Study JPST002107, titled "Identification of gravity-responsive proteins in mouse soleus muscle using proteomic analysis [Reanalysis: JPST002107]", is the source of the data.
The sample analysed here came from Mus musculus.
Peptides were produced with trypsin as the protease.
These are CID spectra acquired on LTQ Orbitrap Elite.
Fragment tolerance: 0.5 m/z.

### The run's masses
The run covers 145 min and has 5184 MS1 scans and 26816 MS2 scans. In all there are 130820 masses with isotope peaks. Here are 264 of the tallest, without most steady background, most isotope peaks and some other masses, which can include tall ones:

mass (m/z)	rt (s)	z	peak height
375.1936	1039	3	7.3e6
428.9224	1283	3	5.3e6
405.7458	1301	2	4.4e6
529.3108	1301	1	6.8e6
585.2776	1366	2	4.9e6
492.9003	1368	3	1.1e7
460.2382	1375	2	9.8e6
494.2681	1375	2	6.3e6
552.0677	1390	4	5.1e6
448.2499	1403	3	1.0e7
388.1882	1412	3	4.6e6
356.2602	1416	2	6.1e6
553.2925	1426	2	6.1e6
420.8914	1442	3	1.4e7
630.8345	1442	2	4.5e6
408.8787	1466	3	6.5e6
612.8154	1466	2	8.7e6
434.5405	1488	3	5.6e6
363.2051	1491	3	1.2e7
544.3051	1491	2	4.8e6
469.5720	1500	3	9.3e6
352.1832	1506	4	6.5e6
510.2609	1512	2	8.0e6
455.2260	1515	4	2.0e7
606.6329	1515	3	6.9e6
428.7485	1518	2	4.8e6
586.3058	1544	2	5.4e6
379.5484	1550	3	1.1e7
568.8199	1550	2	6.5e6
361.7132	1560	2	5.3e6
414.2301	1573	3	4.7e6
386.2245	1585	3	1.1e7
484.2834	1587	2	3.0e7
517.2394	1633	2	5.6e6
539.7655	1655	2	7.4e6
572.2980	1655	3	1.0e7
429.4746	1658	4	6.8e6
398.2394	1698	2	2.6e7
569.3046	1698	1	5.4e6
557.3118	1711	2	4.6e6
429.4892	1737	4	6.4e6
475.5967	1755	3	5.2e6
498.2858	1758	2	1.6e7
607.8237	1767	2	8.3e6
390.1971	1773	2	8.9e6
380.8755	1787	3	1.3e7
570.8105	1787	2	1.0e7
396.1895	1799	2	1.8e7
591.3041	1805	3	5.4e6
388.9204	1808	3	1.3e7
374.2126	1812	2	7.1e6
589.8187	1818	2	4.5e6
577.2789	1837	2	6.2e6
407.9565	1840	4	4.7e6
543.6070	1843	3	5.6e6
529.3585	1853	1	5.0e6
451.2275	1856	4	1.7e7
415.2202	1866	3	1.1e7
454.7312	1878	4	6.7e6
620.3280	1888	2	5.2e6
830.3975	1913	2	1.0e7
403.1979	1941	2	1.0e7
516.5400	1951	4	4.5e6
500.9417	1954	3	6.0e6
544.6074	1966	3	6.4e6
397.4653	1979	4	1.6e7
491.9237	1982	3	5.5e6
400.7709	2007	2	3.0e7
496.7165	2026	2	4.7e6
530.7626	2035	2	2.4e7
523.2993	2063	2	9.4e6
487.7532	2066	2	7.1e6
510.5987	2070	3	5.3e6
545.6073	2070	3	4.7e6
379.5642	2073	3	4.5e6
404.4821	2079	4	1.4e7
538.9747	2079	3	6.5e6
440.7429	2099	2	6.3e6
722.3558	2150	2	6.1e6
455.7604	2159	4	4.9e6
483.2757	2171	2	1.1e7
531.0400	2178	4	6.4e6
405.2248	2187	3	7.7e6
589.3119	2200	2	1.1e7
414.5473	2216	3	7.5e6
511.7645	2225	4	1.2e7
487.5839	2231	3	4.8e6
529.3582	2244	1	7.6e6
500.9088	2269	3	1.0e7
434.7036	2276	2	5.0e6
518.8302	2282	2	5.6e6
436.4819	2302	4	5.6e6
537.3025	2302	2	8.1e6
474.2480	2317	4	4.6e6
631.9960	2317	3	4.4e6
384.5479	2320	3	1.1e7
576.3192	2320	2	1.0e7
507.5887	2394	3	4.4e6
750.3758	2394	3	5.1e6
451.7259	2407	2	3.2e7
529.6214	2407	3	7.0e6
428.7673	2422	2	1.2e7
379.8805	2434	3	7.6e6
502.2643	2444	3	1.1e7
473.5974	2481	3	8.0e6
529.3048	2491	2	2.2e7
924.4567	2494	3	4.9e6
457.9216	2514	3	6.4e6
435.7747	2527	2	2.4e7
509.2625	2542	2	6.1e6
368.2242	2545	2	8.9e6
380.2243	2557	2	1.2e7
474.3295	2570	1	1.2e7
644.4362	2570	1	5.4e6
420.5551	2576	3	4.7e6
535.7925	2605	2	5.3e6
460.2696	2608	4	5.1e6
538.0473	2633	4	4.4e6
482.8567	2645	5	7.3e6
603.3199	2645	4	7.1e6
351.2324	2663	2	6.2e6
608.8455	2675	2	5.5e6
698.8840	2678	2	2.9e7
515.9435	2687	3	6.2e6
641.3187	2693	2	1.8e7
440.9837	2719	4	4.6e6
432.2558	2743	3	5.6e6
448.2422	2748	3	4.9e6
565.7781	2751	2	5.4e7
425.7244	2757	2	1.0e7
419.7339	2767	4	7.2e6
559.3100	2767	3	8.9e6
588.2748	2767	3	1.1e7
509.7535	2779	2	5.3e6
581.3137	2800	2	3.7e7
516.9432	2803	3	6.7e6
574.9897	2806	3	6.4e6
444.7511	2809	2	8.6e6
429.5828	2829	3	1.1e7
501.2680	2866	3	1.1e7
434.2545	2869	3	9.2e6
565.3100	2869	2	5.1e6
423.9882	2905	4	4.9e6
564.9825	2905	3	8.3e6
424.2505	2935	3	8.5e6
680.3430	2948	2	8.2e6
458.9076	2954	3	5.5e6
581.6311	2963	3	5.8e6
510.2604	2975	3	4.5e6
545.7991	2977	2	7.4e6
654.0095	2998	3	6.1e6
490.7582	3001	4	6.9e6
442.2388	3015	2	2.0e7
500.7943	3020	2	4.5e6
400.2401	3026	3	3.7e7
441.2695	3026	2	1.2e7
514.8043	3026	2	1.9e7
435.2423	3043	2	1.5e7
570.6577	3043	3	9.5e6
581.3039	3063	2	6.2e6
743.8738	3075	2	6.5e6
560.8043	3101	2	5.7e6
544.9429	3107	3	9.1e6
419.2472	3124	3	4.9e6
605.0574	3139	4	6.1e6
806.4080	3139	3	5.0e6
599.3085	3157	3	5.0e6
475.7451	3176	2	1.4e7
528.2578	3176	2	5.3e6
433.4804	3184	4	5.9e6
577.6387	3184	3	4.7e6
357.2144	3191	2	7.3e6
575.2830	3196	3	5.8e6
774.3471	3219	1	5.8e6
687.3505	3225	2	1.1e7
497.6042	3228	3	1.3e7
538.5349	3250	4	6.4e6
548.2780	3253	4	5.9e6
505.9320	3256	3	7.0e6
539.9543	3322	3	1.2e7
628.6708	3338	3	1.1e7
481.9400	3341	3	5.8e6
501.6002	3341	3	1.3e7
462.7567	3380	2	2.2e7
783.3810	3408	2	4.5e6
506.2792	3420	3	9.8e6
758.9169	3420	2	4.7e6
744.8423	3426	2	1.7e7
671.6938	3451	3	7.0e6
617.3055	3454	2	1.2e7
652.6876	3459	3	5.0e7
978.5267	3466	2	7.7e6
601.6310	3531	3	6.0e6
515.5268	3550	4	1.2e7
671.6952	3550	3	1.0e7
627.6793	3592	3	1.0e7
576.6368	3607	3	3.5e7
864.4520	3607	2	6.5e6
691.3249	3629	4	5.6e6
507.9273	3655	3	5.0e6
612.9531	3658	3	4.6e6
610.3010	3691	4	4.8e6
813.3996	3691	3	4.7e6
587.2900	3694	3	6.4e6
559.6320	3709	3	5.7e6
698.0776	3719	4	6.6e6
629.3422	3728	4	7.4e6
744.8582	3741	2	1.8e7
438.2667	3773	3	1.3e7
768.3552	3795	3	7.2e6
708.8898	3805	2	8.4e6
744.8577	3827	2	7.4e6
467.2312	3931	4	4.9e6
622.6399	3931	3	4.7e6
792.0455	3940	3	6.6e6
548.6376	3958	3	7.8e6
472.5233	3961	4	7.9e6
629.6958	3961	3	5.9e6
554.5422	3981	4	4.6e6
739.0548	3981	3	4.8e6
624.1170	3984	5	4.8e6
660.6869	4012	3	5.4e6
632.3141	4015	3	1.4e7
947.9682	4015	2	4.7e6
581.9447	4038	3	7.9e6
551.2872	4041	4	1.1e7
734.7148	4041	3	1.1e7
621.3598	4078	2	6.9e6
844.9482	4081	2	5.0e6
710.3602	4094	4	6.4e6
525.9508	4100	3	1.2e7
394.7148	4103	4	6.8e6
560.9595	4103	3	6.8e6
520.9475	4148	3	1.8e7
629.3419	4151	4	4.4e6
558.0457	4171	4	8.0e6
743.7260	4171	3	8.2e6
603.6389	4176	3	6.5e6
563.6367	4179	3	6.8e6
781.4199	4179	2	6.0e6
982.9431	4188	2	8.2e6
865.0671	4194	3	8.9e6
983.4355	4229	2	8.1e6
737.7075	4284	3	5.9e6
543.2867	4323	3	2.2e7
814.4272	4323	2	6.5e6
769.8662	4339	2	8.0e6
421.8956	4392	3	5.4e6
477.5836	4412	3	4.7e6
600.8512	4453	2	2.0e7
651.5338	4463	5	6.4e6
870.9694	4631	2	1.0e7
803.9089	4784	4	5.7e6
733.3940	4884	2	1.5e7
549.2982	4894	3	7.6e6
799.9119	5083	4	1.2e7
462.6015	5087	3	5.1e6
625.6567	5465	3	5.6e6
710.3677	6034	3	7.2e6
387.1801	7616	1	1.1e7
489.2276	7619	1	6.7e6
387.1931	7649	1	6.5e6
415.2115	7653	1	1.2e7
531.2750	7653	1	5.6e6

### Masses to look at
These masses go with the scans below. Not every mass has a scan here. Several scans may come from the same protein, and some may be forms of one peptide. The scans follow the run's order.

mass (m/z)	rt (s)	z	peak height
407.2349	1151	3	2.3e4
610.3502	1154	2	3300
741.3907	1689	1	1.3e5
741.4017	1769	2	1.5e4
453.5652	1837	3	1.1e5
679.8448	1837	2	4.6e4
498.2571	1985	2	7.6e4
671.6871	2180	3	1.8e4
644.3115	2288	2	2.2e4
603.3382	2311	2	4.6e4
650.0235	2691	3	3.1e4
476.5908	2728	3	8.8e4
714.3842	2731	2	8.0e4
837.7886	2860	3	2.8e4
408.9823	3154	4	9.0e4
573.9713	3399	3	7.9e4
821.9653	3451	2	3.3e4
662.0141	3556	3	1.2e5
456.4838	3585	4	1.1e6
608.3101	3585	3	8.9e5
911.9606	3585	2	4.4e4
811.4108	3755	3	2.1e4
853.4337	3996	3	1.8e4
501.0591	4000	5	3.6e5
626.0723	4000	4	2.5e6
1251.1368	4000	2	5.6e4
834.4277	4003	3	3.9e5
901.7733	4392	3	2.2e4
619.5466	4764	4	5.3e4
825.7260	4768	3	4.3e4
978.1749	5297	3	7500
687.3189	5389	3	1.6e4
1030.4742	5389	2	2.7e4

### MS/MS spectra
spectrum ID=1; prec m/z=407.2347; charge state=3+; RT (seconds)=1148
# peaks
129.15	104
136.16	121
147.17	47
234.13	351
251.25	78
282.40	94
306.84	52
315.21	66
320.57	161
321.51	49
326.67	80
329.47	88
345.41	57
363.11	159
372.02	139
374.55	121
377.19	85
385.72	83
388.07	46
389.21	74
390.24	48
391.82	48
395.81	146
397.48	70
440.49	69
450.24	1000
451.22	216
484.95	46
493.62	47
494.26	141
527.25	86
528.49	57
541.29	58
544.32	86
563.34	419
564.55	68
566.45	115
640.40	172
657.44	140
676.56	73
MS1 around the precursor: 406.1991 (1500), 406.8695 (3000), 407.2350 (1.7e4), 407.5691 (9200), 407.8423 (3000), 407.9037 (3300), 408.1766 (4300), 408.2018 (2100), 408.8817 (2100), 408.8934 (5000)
Peak identities: 147.17 y1 | 234.13 y2 | 363.11 y3 | 450.24 y4 | 563.34 y5 | 282.40 y5²⁺ | 676.56 y6 | 544.32 b5 | 657.44 b6 | 385.72 b7²⁺ | 494.26 b9²⁺ | 640.40 b6-NH3 | 129.15 y1-H2O or b2²⁺ | 451.22 y4 iso1
ID: KKASELISESK
Certainty: 99%

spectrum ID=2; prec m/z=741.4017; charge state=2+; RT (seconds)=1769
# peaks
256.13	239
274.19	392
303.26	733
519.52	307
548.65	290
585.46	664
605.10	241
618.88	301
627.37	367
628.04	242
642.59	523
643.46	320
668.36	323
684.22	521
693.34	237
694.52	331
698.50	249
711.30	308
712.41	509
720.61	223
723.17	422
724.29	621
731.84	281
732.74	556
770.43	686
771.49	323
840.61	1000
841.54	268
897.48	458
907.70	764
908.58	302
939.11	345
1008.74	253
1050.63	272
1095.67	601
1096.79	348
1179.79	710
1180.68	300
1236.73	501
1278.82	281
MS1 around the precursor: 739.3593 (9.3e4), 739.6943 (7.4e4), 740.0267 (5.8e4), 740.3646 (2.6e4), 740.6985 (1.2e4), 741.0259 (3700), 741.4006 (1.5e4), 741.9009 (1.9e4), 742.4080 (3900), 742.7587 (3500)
Peak identities: 585.46 y5 | 770.43 y6 | 907.70 y7 | 1008.74 y8 | 1095.67 y9 | 548.65 y9²⁺ | 605.10 y10²⁺ | 684.22 y12²⁺ | 274.19 b3 | 712.41 b7 | 897.48 b8 | 1236.73 b11 | 618.88 b11²⁺ | 256.13 b3-H2O | 732.74 parent-H2O²⁺ | 771.49 y6 iso1 | 908.58 y7 iso1 | 1096.79 y9 iso1
ID: DSALSTHK(cam)PIEVK
Certainty: 45%
Lower-ranked matches: DSALSTHKPIE(cam)VK 25%

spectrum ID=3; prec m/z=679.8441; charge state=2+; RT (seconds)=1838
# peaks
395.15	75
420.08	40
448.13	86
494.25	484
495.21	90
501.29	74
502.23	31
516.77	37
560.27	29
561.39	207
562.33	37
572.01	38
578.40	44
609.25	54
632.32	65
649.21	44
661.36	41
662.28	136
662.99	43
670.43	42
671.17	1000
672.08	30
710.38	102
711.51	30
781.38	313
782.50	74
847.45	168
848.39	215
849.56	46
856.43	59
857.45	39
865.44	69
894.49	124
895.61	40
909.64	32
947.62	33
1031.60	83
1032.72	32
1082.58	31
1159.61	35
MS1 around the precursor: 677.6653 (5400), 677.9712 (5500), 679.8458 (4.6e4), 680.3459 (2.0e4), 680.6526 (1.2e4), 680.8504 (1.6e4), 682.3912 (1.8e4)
Peak identities: 395.15 y3 | 494.25 y4 | 609.25 y5 | 710.38 y6 | 781.38 y7 | 894.49 y8 | 1031.60 y9 | 1159.61 y10 | 578.40 b5 | 649.21 b6 | 865.44 b8 | 448.13 b4-NH3 | 560.27 b5-H2O | 561.39 b5-NH3 | 632.32 b6-NH3 | 847.45 b8-H2O | 848.39 b8-NH3 | 947.62 b9-NH3 | 671.17 parent-H2O²⁺ | 495.21 y4 iso1 | 562.33 b5-NH3 iso1 | 711.51 y6 iso1 | 782.50 y7 iso1 | 849.56 b8-NH3 iso1 | 895.61 y8 iso1 | 1032.72 y9 iso1
ID: QAQHLATDVGYR
Certainty: 99%

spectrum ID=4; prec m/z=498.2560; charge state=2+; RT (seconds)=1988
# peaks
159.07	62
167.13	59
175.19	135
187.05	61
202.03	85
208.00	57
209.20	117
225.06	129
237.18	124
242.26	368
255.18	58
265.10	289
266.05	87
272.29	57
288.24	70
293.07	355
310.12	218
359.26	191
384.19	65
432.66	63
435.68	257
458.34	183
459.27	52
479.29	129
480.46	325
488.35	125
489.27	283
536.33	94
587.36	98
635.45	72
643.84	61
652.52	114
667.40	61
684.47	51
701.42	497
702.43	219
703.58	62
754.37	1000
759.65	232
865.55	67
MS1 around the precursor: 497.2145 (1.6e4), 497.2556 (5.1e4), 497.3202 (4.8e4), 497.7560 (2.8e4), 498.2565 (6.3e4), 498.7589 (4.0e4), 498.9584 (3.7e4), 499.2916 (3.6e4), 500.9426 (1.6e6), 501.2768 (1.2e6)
Peak identities: 310.12 y2 | 667.40 y5 | 754.37 y6 | 242.26 b2 | 293.07 y2-NH3 | 865.55 y7-NH3 | 225.06 b2-NH3 | 489.27 parent-H2O²⁺
ID: LQSDLEYK
Certainty: 60%

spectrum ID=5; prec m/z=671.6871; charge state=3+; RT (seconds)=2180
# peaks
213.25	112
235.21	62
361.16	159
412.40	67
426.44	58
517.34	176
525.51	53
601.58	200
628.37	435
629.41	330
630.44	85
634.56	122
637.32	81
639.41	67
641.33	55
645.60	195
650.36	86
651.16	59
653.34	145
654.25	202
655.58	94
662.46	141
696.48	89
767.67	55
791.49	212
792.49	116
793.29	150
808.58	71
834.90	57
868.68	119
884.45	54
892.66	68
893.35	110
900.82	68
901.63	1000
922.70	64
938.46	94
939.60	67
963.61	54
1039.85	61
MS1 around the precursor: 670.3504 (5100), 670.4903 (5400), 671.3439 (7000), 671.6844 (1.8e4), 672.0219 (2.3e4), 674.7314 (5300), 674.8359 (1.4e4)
Peak identities: 517.34 y4 | 645.60 y5 | 808.58 y6 | 922.70 y7 | 793.29 y12²⁺ | 213.25 b2 | 791.49 y6-NH3 | 525.51 b5-H2O | 653.34 b6-H2O | 628.37 y5-NH3 or y15-H2O³⁺ | 792.49 y6-NH3 iso1
ID: LVSENKYKENYQTQLR
Certainty: 90%

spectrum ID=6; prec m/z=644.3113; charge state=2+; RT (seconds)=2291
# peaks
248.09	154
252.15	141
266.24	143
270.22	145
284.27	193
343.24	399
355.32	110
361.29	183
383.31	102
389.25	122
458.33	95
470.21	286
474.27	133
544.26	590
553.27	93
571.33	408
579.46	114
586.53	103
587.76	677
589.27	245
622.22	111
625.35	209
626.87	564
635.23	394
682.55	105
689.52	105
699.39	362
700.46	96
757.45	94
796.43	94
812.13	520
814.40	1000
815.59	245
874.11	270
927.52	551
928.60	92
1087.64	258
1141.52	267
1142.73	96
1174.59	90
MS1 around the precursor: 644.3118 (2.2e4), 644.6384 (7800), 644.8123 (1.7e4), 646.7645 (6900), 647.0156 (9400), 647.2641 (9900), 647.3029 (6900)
Peak identities: 284.27 y2 | 470.21 y3 | 571.33 y4 | 699.39 y5 | 814.40 y6 | 927.52 y7 | 1087.64 y8 | 544.26 y8²⁺ | 1174.59 y9 | 587.76 y9²⁺ | 361.29 b3 | 474.27 b4 | 589.27 b5 | 1141.52 b9 | 266.24 y2-H2O | 553.27 y4-H2O | 796.43 y6-H2O | 343.24 b3-H2O | 635.23 parent-H2O²⁺ | 700.46 y5 iso1 | 815.59 y6 iso1 | 928.60 y7 iso1
ID: ISC(cam)IDQTWHK
Certainty: 99%

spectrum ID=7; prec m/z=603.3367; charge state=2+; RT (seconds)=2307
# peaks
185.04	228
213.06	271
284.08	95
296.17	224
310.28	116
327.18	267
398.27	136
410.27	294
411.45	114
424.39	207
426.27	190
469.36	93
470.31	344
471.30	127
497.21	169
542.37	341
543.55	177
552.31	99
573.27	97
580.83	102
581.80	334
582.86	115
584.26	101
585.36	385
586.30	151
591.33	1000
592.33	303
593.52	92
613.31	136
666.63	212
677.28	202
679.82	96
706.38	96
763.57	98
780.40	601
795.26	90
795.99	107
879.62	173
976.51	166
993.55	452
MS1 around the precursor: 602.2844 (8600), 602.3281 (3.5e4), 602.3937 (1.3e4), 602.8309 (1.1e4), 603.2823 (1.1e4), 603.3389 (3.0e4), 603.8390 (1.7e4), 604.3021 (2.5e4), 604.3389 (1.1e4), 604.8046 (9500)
Peak identities: 424.39 y3 | 780.40 y6 | 879.62 y7 | 993.55 y8 | 497.21 y8²⁺ | 213.06 b2 | 327.18 b3 | 426.27 b4 | 976.51 y8-NH3 | 185.04 a2 | 398.27 a4 | 310.28 y2 or b3-NH3
ID: VINVNAK(carb)NYK
Certainty: 75%

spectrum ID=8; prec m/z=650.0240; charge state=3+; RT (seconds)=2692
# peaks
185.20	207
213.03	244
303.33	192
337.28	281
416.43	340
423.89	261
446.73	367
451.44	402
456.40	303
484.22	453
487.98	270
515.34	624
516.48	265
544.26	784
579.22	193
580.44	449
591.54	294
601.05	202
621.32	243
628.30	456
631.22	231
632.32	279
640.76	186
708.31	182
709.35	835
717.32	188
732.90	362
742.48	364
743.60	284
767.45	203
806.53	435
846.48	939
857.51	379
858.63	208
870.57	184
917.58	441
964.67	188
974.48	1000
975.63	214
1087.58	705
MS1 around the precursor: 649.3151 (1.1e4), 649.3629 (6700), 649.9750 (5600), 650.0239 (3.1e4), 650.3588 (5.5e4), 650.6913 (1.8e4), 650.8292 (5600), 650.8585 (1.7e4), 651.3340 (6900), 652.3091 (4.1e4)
Peak identities: 303.33 y2 | 416.43 y3 | 515.34 y4 | 628.30 y5 | 742.48 y6 | 857.51 y7 | 732.90 y13²⁺ | 806.53 y14²⁺ | 631.22 y17³⁺ | 337.28 b4 | 484.22 b5 | 621.32 b6 | 708.31 b7 | 446.73 b9²⁺ | 717.32 b14²⁺ | 516.48 y4 iso1 | 858.63 y7 iso1
ID: GAAHFHSLAAQDNLVLKR
Certainty: 99%

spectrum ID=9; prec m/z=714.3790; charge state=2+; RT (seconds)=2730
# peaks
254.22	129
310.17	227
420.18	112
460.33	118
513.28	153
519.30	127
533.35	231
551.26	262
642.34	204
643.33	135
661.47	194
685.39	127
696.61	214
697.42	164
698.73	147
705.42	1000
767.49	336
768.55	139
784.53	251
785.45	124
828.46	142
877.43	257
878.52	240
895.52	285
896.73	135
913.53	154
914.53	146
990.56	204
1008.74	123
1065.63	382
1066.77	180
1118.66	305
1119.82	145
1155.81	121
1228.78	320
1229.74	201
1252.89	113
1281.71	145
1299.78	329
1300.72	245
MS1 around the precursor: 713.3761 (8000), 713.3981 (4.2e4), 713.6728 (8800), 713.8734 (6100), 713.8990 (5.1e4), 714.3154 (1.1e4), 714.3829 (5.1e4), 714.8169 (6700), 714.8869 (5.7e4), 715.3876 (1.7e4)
Peak identities: 310.17 y2 | 551.26 y4 | 767.49 y6 | 895.52 y7 | 1008.74 y8 | 1065.63 y9 | 1228.78 y10 | 1299.78 y11 | 661.47 b6 | 877.43 b8 | 990.56 b9 | 1118.66 b10 | 1281.71 b11 | 705.42 parent-H2O²⁺ | 768.55 y6 iso1 | 1066.77 y9 iso1 | 1119.82 b10 iso1 | 1229.74 y10 iso1 | 1300.72 y11 iso1
ID: KAYGLQSELQYK
Certainty: 99%

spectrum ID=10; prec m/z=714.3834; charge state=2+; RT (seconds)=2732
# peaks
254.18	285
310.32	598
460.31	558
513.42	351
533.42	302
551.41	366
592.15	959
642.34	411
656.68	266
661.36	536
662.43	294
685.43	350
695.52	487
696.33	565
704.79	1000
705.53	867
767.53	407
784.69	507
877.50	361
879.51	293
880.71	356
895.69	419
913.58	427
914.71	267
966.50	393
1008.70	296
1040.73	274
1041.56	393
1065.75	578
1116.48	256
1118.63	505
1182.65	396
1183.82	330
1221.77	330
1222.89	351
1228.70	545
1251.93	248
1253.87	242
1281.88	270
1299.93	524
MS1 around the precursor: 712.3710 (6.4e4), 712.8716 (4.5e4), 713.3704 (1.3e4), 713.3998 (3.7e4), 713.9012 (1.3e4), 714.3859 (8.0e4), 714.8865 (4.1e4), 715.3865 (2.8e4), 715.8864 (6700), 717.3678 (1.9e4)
Same precursor as scan 9 and at about the same time. The peaks in common include scan 9's y2, y4, y6, y7, y8, y9, y10 and y11.
Peak identities: 310.32 y2 | 551.41 y4 | 767.53 y6 | 895.69 y7 | 1008.70 y8 | 1065.75 y9 | 1228.70 y10 | 1299.93 y11 | 661.36 b6 | 877.50 b8 | 1118.63 b10 | 1281.88 b11 | 1253.87 a11 | 705.53 parent-H2O²⁺ | 662.43 b6 iso1
ID: KAYGLQSELQYK
Certainty: 99%

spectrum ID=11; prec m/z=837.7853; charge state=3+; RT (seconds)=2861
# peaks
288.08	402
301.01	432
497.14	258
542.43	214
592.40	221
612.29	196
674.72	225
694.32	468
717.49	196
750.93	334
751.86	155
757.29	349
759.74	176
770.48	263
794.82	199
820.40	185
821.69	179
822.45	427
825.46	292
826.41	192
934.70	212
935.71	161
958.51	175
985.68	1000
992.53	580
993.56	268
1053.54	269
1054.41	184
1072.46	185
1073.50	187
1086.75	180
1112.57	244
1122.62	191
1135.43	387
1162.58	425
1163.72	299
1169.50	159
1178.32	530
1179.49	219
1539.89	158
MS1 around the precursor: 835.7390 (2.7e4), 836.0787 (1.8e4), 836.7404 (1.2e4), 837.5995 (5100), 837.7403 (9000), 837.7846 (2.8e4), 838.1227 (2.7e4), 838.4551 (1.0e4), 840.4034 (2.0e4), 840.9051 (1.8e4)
Peak identities: 288.08 y2 | 694.32 y5 | 822.45 y6 | 1072.46 y8 | 1539.89 y12 | 770.48 y12²⁺ | 934.70 y15²⁺ | 1053.54 y17²⁺ | 1135.43 y18²⁺ | 757.29 y18³⁺ | 794.82 y19³⁺ | 542.43 b4 | 1112.57 b18²⁺ | 825.46 b7-H2O or y13-H2O²⁺
ID: KIYHTSIKPLEQSYKYNELR as its M+1 isotope
Certainty: 90%

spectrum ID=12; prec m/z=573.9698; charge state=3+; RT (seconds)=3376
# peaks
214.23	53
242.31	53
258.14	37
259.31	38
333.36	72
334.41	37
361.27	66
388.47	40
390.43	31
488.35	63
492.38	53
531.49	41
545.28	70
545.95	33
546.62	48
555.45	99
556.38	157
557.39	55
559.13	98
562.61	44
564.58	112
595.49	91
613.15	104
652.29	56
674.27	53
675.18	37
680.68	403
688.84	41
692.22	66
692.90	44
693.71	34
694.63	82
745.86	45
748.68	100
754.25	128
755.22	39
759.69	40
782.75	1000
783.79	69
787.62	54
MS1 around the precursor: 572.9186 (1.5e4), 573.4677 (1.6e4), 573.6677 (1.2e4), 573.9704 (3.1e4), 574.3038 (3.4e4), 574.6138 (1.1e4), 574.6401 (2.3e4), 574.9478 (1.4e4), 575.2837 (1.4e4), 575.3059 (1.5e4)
Peak identities: 488.35 y9²⁺ | 545.95 y10²⁺ | 595.49 y11²⁺ | 680.68 y13²⁺ | 754.25 y14²⁺ | 782.75 y15²⁺ | 555.45 y16³⁺ | 214.23 b3 | 361.27 b4 | 531.49 b6 | 787.62 b16²⁺ | 556.38 y6-H2O
ID: GVGFGLVDSEK(cam)DAAVAK
Certainty: 50%
Lower-ranked matches: GVGFGLVDSEKD(cam)AAVAK 10%; GVGFGLVDSE(cam)KDAAVAK 10%

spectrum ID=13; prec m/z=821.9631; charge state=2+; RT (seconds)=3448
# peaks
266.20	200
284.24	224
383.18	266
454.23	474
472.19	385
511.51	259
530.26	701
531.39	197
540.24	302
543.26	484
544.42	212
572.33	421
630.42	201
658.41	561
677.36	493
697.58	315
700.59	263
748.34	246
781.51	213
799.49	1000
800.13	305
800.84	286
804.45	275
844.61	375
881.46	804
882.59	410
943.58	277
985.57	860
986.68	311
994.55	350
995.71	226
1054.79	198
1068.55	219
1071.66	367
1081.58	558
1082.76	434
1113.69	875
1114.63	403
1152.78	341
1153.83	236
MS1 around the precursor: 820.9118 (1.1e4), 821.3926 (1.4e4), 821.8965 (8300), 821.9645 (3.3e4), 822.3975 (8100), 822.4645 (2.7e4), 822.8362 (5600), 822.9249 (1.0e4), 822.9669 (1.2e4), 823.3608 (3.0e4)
Peak identities: 530.26 y5 | 658.41 y6 | 844.61 y7 | 943.58 y8 | 1071.66 y9 | 572.33 b6 | 700.59 b7 | 799.49 b8 | 985.57 b9 | 1113.69 b10 | 781.51 b8-H2O | 531.39 y5 iso1 | 986.68 b9 iso1 | 1114.63 b10 iso1
ID: KSGVTVQVWKPSVVE
Certainty: 90%

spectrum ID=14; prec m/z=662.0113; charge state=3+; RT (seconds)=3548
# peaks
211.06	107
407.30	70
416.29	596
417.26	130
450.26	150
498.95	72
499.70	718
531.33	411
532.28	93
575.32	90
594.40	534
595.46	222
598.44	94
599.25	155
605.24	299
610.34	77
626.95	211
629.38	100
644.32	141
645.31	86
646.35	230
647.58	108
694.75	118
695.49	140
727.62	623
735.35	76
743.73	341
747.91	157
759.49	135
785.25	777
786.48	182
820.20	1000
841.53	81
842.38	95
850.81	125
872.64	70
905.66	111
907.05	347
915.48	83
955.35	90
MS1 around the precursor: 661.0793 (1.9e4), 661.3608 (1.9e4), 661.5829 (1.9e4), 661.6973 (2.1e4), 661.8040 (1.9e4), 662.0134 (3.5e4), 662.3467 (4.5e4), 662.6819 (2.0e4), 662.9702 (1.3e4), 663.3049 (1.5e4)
Peak identities: 416.29 y3 | 531.33 y4 | 646.35 y5 | 759.49 y6 | 872.64 y7 | 743.73 y12²⁺ | 850.81 y14²⁺ | 598.44 b5 | 499.70 b8²⁺ | 727.62 b12²⁺ | 785.25 b13²⁺ | 905.66 b15²⁺ | 629.38 y10²⁺ or y5-NH3 | 841.53 b14²⁺ or y14-H2O²⁺ | 417.26 y3 iso1 | 532.28 y4 iso1
ID: (cam)-ARVDVERDNLIDDLQR
Certainty: 55%
Lower-ranked matches: ARVD(cam)VERDNLIDDLQR 10%

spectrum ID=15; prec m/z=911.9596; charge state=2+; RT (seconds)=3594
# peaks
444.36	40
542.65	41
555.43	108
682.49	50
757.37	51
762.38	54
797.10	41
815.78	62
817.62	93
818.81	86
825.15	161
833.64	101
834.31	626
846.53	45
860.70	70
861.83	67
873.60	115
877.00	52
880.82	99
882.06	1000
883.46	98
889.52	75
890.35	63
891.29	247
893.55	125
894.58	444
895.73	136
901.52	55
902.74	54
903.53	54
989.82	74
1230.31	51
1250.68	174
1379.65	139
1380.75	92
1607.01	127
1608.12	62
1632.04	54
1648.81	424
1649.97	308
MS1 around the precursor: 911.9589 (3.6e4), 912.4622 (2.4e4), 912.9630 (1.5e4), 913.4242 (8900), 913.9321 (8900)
Peak identities: 444.36 y3 | 860.70 y6 | 989.82 y7 | 762.38 y11²⁺ | 834.31 b7 | 1250.68 b10 | 1379.65 b11 | 1648.81 b13 | 825.15 b13²⁺ | 555.43 y4-H2O | 1380.75 b11 iso1 | 1649.97 b13 iso1
ID: VAELYEEEMRELRR
Certainty: 90%

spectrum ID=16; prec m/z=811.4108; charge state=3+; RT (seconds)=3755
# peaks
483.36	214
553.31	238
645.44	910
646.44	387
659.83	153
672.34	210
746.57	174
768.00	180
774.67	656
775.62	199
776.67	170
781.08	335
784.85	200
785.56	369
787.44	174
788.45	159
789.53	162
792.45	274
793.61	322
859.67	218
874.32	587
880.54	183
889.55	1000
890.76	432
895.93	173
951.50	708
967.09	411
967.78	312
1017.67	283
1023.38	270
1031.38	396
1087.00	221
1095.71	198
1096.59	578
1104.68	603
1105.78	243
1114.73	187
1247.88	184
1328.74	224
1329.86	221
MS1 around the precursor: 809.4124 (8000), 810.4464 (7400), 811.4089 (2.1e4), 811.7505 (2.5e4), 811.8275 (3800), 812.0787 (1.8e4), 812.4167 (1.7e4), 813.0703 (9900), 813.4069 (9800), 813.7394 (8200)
Peak identities: 645.44 y5 | 774.67 y6 | 889.55 y7 | 1017.67 y8 | 1104.68 y9 | 659.83 y11²⁺ | 874.32 y14²⁺ | 967.09 y16²⁺ | 1031.38 y17²⁺ | 1095.71 y18²⁺ | 951.50 b9 | 1328.74 b12 | 1096.59 b10-H2O | 646.44 y5 iso1 | 775.62 y6 iso1 | 1105.78 y9 iso1 | 1329.86 b12 iso1
ID: AGNEQSVHQYTISKDEPLFLR
Certainty: 99%

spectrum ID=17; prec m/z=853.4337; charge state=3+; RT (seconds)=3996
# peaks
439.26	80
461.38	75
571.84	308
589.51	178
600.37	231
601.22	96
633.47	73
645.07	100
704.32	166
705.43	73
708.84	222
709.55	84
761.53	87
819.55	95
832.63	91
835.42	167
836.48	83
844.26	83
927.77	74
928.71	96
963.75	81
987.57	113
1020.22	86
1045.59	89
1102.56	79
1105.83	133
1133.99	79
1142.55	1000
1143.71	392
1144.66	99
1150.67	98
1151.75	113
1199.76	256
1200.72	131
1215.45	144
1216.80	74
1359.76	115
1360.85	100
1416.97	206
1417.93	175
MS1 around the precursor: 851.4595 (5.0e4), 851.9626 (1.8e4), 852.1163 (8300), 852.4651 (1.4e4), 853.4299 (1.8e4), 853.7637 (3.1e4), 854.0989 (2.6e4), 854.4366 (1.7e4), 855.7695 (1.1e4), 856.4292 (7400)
Peak identities: none
ID: no reliable match

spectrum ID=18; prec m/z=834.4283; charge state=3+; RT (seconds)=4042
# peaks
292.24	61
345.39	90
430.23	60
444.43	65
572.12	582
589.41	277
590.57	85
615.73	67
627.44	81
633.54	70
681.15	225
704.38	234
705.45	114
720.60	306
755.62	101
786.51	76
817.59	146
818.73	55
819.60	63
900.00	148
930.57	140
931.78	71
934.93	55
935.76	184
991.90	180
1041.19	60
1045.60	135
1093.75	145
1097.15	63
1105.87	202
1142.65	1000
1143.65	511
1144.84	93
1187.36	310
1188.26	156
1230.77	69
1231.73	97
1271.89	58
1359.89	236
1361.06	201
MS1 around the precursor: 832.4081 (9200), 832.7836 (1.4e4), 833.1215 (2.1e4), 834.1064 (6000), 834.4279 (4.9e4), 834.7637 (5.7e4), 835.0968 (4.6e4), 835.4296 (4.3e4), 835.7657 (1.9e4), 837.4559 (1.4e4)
Peak identities: 589.41 y5 | 704.38 y6 | 819.60 y7 | 1045.60 y9 | 1142.65 y10 | 572.12 y10²⁺ | 786.51 y13²⁺ | 934.93 y16²⁺ | 991.90 y17²⁺ | 1041.19 y18²⁺ | 1105.87 y19²⁺ | 1187.36 y20²⁺ | 292.24 b2 | 633.54 b5 | 817.59 b7 | 1093.75 b9 | 1230.77 b10 | 1359.89 b11 | 444.43 y4-NH3 | 627.44 y11-H2O²⁺ | 930.57 b8 or y8-H2O | 590.57 y5 iso1 | 705.45 y6 iso1 | 818.73 b7 iso1 | 1143.65 y10 iso1 | 1361.06 b11 iso1
ID: KYEVLALLYHEPPEDDKASQR
Certainty: 99%

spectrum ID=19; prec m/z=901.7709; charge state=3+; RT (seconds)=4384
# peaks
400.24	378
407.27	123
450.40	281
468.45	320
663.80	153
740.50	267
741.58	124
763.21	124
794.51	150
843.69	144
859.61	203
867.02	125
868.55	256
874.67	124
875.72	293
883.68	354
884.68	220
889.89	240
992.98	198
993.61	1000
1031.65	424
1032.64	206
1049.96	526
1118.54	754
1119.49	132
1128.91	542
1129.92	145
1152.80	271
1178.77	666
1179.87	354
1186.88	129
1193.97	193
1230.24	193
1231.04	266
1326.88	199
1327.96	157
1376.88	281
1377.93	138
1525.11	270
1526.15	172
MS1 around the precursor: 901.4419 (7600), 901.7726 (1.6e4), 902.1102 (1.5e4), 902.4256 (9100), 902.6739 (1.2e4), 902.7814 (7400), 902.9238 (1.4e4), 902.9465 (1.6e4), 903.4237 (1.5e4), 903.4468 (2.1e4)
Peak identities: 468.45 y4 | 843.69 y7 | 1326.88 y11 | 763.21 y13²⁺ | 1152.80 y19²⁺ | 400.24 b4 | 740.50 b7 | 1118.54 b19²⁺ | 1231.04 b21²⁺ | 450.40 y4-H2O | 741.58 b7 iso1 | 1327.96 y11 iso1
ID: ARGDGPWYQ(deam)FPTPEKEFIDHSPK
Certainty: 40%
Lower-ranked matches: ARGDGPWYQFPTPEKEFIDHSPK as its M+1 isotope 35%

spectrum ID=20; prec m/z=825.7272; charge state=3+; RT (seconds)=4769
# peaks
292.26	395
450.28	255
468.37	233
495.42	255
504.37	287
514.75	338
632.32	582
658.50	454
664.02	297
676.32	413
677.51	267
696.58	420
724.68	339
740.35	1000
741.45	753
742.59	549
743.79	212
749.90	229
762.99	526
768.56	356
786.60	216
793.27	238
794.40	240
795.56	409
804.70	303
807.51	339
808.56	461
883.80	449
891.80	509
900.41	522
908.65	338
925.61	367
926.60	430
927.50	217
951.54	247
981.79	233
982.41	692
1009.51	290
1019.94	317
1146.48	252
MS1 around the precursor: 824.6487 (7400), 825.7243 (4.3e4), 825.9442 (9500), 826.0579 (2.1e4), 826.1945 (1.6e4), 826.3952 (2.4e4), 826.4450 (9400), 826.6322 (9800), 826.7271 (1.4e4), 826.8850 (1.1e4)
Peak identities: 468.37 y4 | 292.26 y5²⁺ | 696.58 y6 | 664.02 y11²⁺ | 762.99 y13²⁺ | 900.41 y15²⁺ | 982.41 y16²⁺ | 768.56 y19³⁺ | 676.32 b6 | 951.54 b8 | 450.28 y4-H2O | 495.42 b5-H2O | 786.60 b7-H2O
ID: GDGPWYQFPTPEKEFIDHSPK
Certainty: 90%

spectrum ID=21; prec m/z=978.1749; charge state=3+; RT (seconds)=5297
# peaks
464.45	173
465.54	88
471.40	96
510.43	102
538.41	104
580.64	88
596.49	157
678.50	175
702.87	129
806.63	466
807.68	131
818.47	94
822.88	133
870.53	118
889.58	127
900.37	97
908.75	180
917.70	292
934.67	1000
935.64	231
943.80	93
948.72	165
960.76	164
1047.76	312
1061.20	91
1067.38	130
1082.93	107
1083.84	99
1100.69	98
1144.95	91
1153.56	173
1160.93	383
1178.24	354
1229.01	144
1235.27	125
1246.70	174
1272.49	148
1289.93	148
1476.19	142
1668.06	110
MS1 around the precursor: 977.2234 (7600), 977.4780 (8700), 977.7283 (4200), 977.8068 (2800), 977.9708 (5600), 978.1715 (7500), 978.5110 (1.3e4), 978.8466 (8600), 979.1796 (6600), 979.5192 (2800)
Peak identities: 464.45 y4 | 678.50 y6 | 806.63 y7 | 934.67 y8 | 1047.76 y9 | 1160.93 y10 | 1289.93 y11 | 1272.49 y21²⁺ | 1100.69 b9 | 822.88 b13²⁺ | 943.80 b15²⁺ | 1235.27 b20²⁺ | 870.53 b7-H2O | 807.68 y7 iso1 | 935.64 y8 iso1
ID: FLEQQNQVLQTKWELLQQVDTSTR
Certainty: 80%
Lower-ranked matches: FLEQQNQVLQTKWELLQQVN(deam)TSTR 5%

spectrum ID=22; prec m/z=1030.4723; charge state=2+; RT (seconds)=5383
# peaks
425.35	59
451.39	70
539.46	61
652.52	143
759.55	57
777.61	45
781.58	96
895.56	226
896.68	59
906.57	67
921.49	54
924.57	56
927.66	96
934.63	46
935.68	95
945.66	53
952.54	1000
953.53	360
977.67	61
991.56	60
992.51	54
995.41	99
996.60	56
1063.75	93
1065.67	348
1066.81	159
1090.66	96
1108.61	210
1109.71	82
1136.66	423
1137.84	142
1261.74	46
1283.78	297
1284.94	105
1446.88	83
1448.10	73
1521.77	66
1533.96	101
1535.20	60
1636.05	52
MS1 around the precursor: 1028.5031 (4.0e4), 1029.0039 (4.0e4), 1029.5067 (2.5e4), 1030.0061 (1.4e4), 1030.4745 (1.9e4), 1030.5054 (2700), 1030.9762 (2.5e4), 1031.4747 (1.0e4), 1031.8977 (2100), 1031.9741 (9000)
Peak identities: 425.35 y3 | 539.46 y4 | 652.52 y5 | 781.58 y6 | 895.56 y7 | 952.54 y8 | 1065.67 y9 | 1136.66 y10 | 1283.78 y11 | 1446.88 y12 | 1533.96 y13 | 777.61 b6 | 924.57 b7 | 995.41 b8 | 1108.61 b9 | 1521.77 b13 | 1636.05 b14 | 934.63 y8-H2O | 759.55 b6-H2O | 906.57 b7-H2O | 977.67 b8-H2O | 1090.66 b9-H2O | 1261.74 b11-H2O | 896.68 y7 iso1 | 953.53 y8 iso1 | 996.60 b8 iso1 | 1066.81 y9 iso1 | 1109.71 b9 iso1 | 1137.84 y10 iso1 | 1284.94 y11 iso1
ID: YAEYSYFALGNELNSYR
Certainty: 99%

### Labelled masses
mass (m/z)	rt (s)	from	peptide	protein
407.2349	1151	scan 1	KKASELISESK	Nrap
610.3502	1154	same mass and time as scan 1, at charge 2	KKASELISESK	Nrap
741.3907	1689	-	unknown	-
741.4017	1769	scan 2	DSALSTHK(cam)PIEVK (only a guess)	Ldb3 (or a close relative), if the peptide is right
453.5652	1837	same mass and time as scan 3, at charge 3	QAQHLATDVGYR	Nrap
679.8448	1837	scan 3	QAQHLATDVGYR	Nrap
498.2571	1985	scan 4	LQSDLEYK (uncertain)	Nrap, if the peptide is right
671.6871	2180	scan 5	LVSENKYKENYQTQLR	a variant or close relative of Nrap
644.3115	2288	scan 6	ISC(cam)IDQTWHK	Nrap
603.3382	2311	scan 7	VINVNAK(carb)NYK (uncertain)	Casq1, if the peptide is right
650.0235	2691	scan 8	GAAHFHSLAAQDNLVLKR	Nrap
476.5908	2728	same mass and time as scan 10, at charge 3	KAYGLQSELQYK	Nrap
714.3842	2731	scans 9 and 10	KAYGLQSELQYK	Nrap
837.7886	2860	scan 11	KIYHTSIKPLEQSYKYNELR as its M+1 isotope	Srl
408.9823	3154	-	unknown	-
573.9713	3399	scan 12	GVGFGLVDSEK(cam)DAAVAK (uncertain)	Casq1, if the peptide is right
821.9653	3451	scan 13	KSGVTVQVWKPSVVE	Synpo2
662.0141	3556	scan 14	(cam)-ARVDVERDNLIDDLQR (uncertain)	Des, if the peptide is right
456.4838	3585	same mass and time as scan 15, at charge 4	VAELYEEEMRELRR	Des
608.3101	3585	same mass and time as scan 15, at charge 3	VAELYEEEMRELRR	Des
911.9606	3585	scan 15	VAELYEEEMRELRR	Des
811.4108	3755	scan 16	AGNEQSVHQYTISKDEPLFLR	Nrap
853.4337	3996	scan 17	unknown	-
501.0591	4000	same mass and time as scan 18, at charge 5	KYEVLALLYHEPPEDDKASQR	Casq1
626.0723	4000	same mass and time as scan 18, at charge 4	KYEVLALLYHEPPEDDKASQR	Casq1
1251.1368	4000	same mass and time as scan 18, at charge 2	KYEVLALLYHEPPEDDKASQR	Casq1
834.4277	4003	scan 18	KYEVLALLYHEPPEDDKASQR	Casq1
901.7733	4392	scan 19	ARGDGPWYQ(deam)FPTPEKEFIDHSPK (only a guess)	Ndufb5, if the peptide is right
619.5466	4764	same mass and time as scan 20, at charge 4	GDGPWYQFPTPEKEFIDHSPK	Ndufb5
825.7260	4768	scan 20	GDGPWYQFPTPEKEFIDHSPK	Ndufb5
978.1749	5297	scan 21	FLEQQNQVLQTKWELLQQVDTSTR (uncertain)	KRT1 of Homo sapiens (or a close relative), a contaminant, if the peptide is right
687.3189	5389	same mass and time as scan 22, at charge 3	YAEYSYFALGNELNSYR	Angptl7
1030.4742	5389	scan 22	YAEYSYFALGNELNSYR	Angptl7

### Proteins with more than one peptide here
- Scans 1, 3, 5, 6, 8, 9, 10 and 16: 7 peptides of Nebulin-related-anchoring protein (Nrap, Q80XB4) or of its close relatives. Scan 4 may belong here too.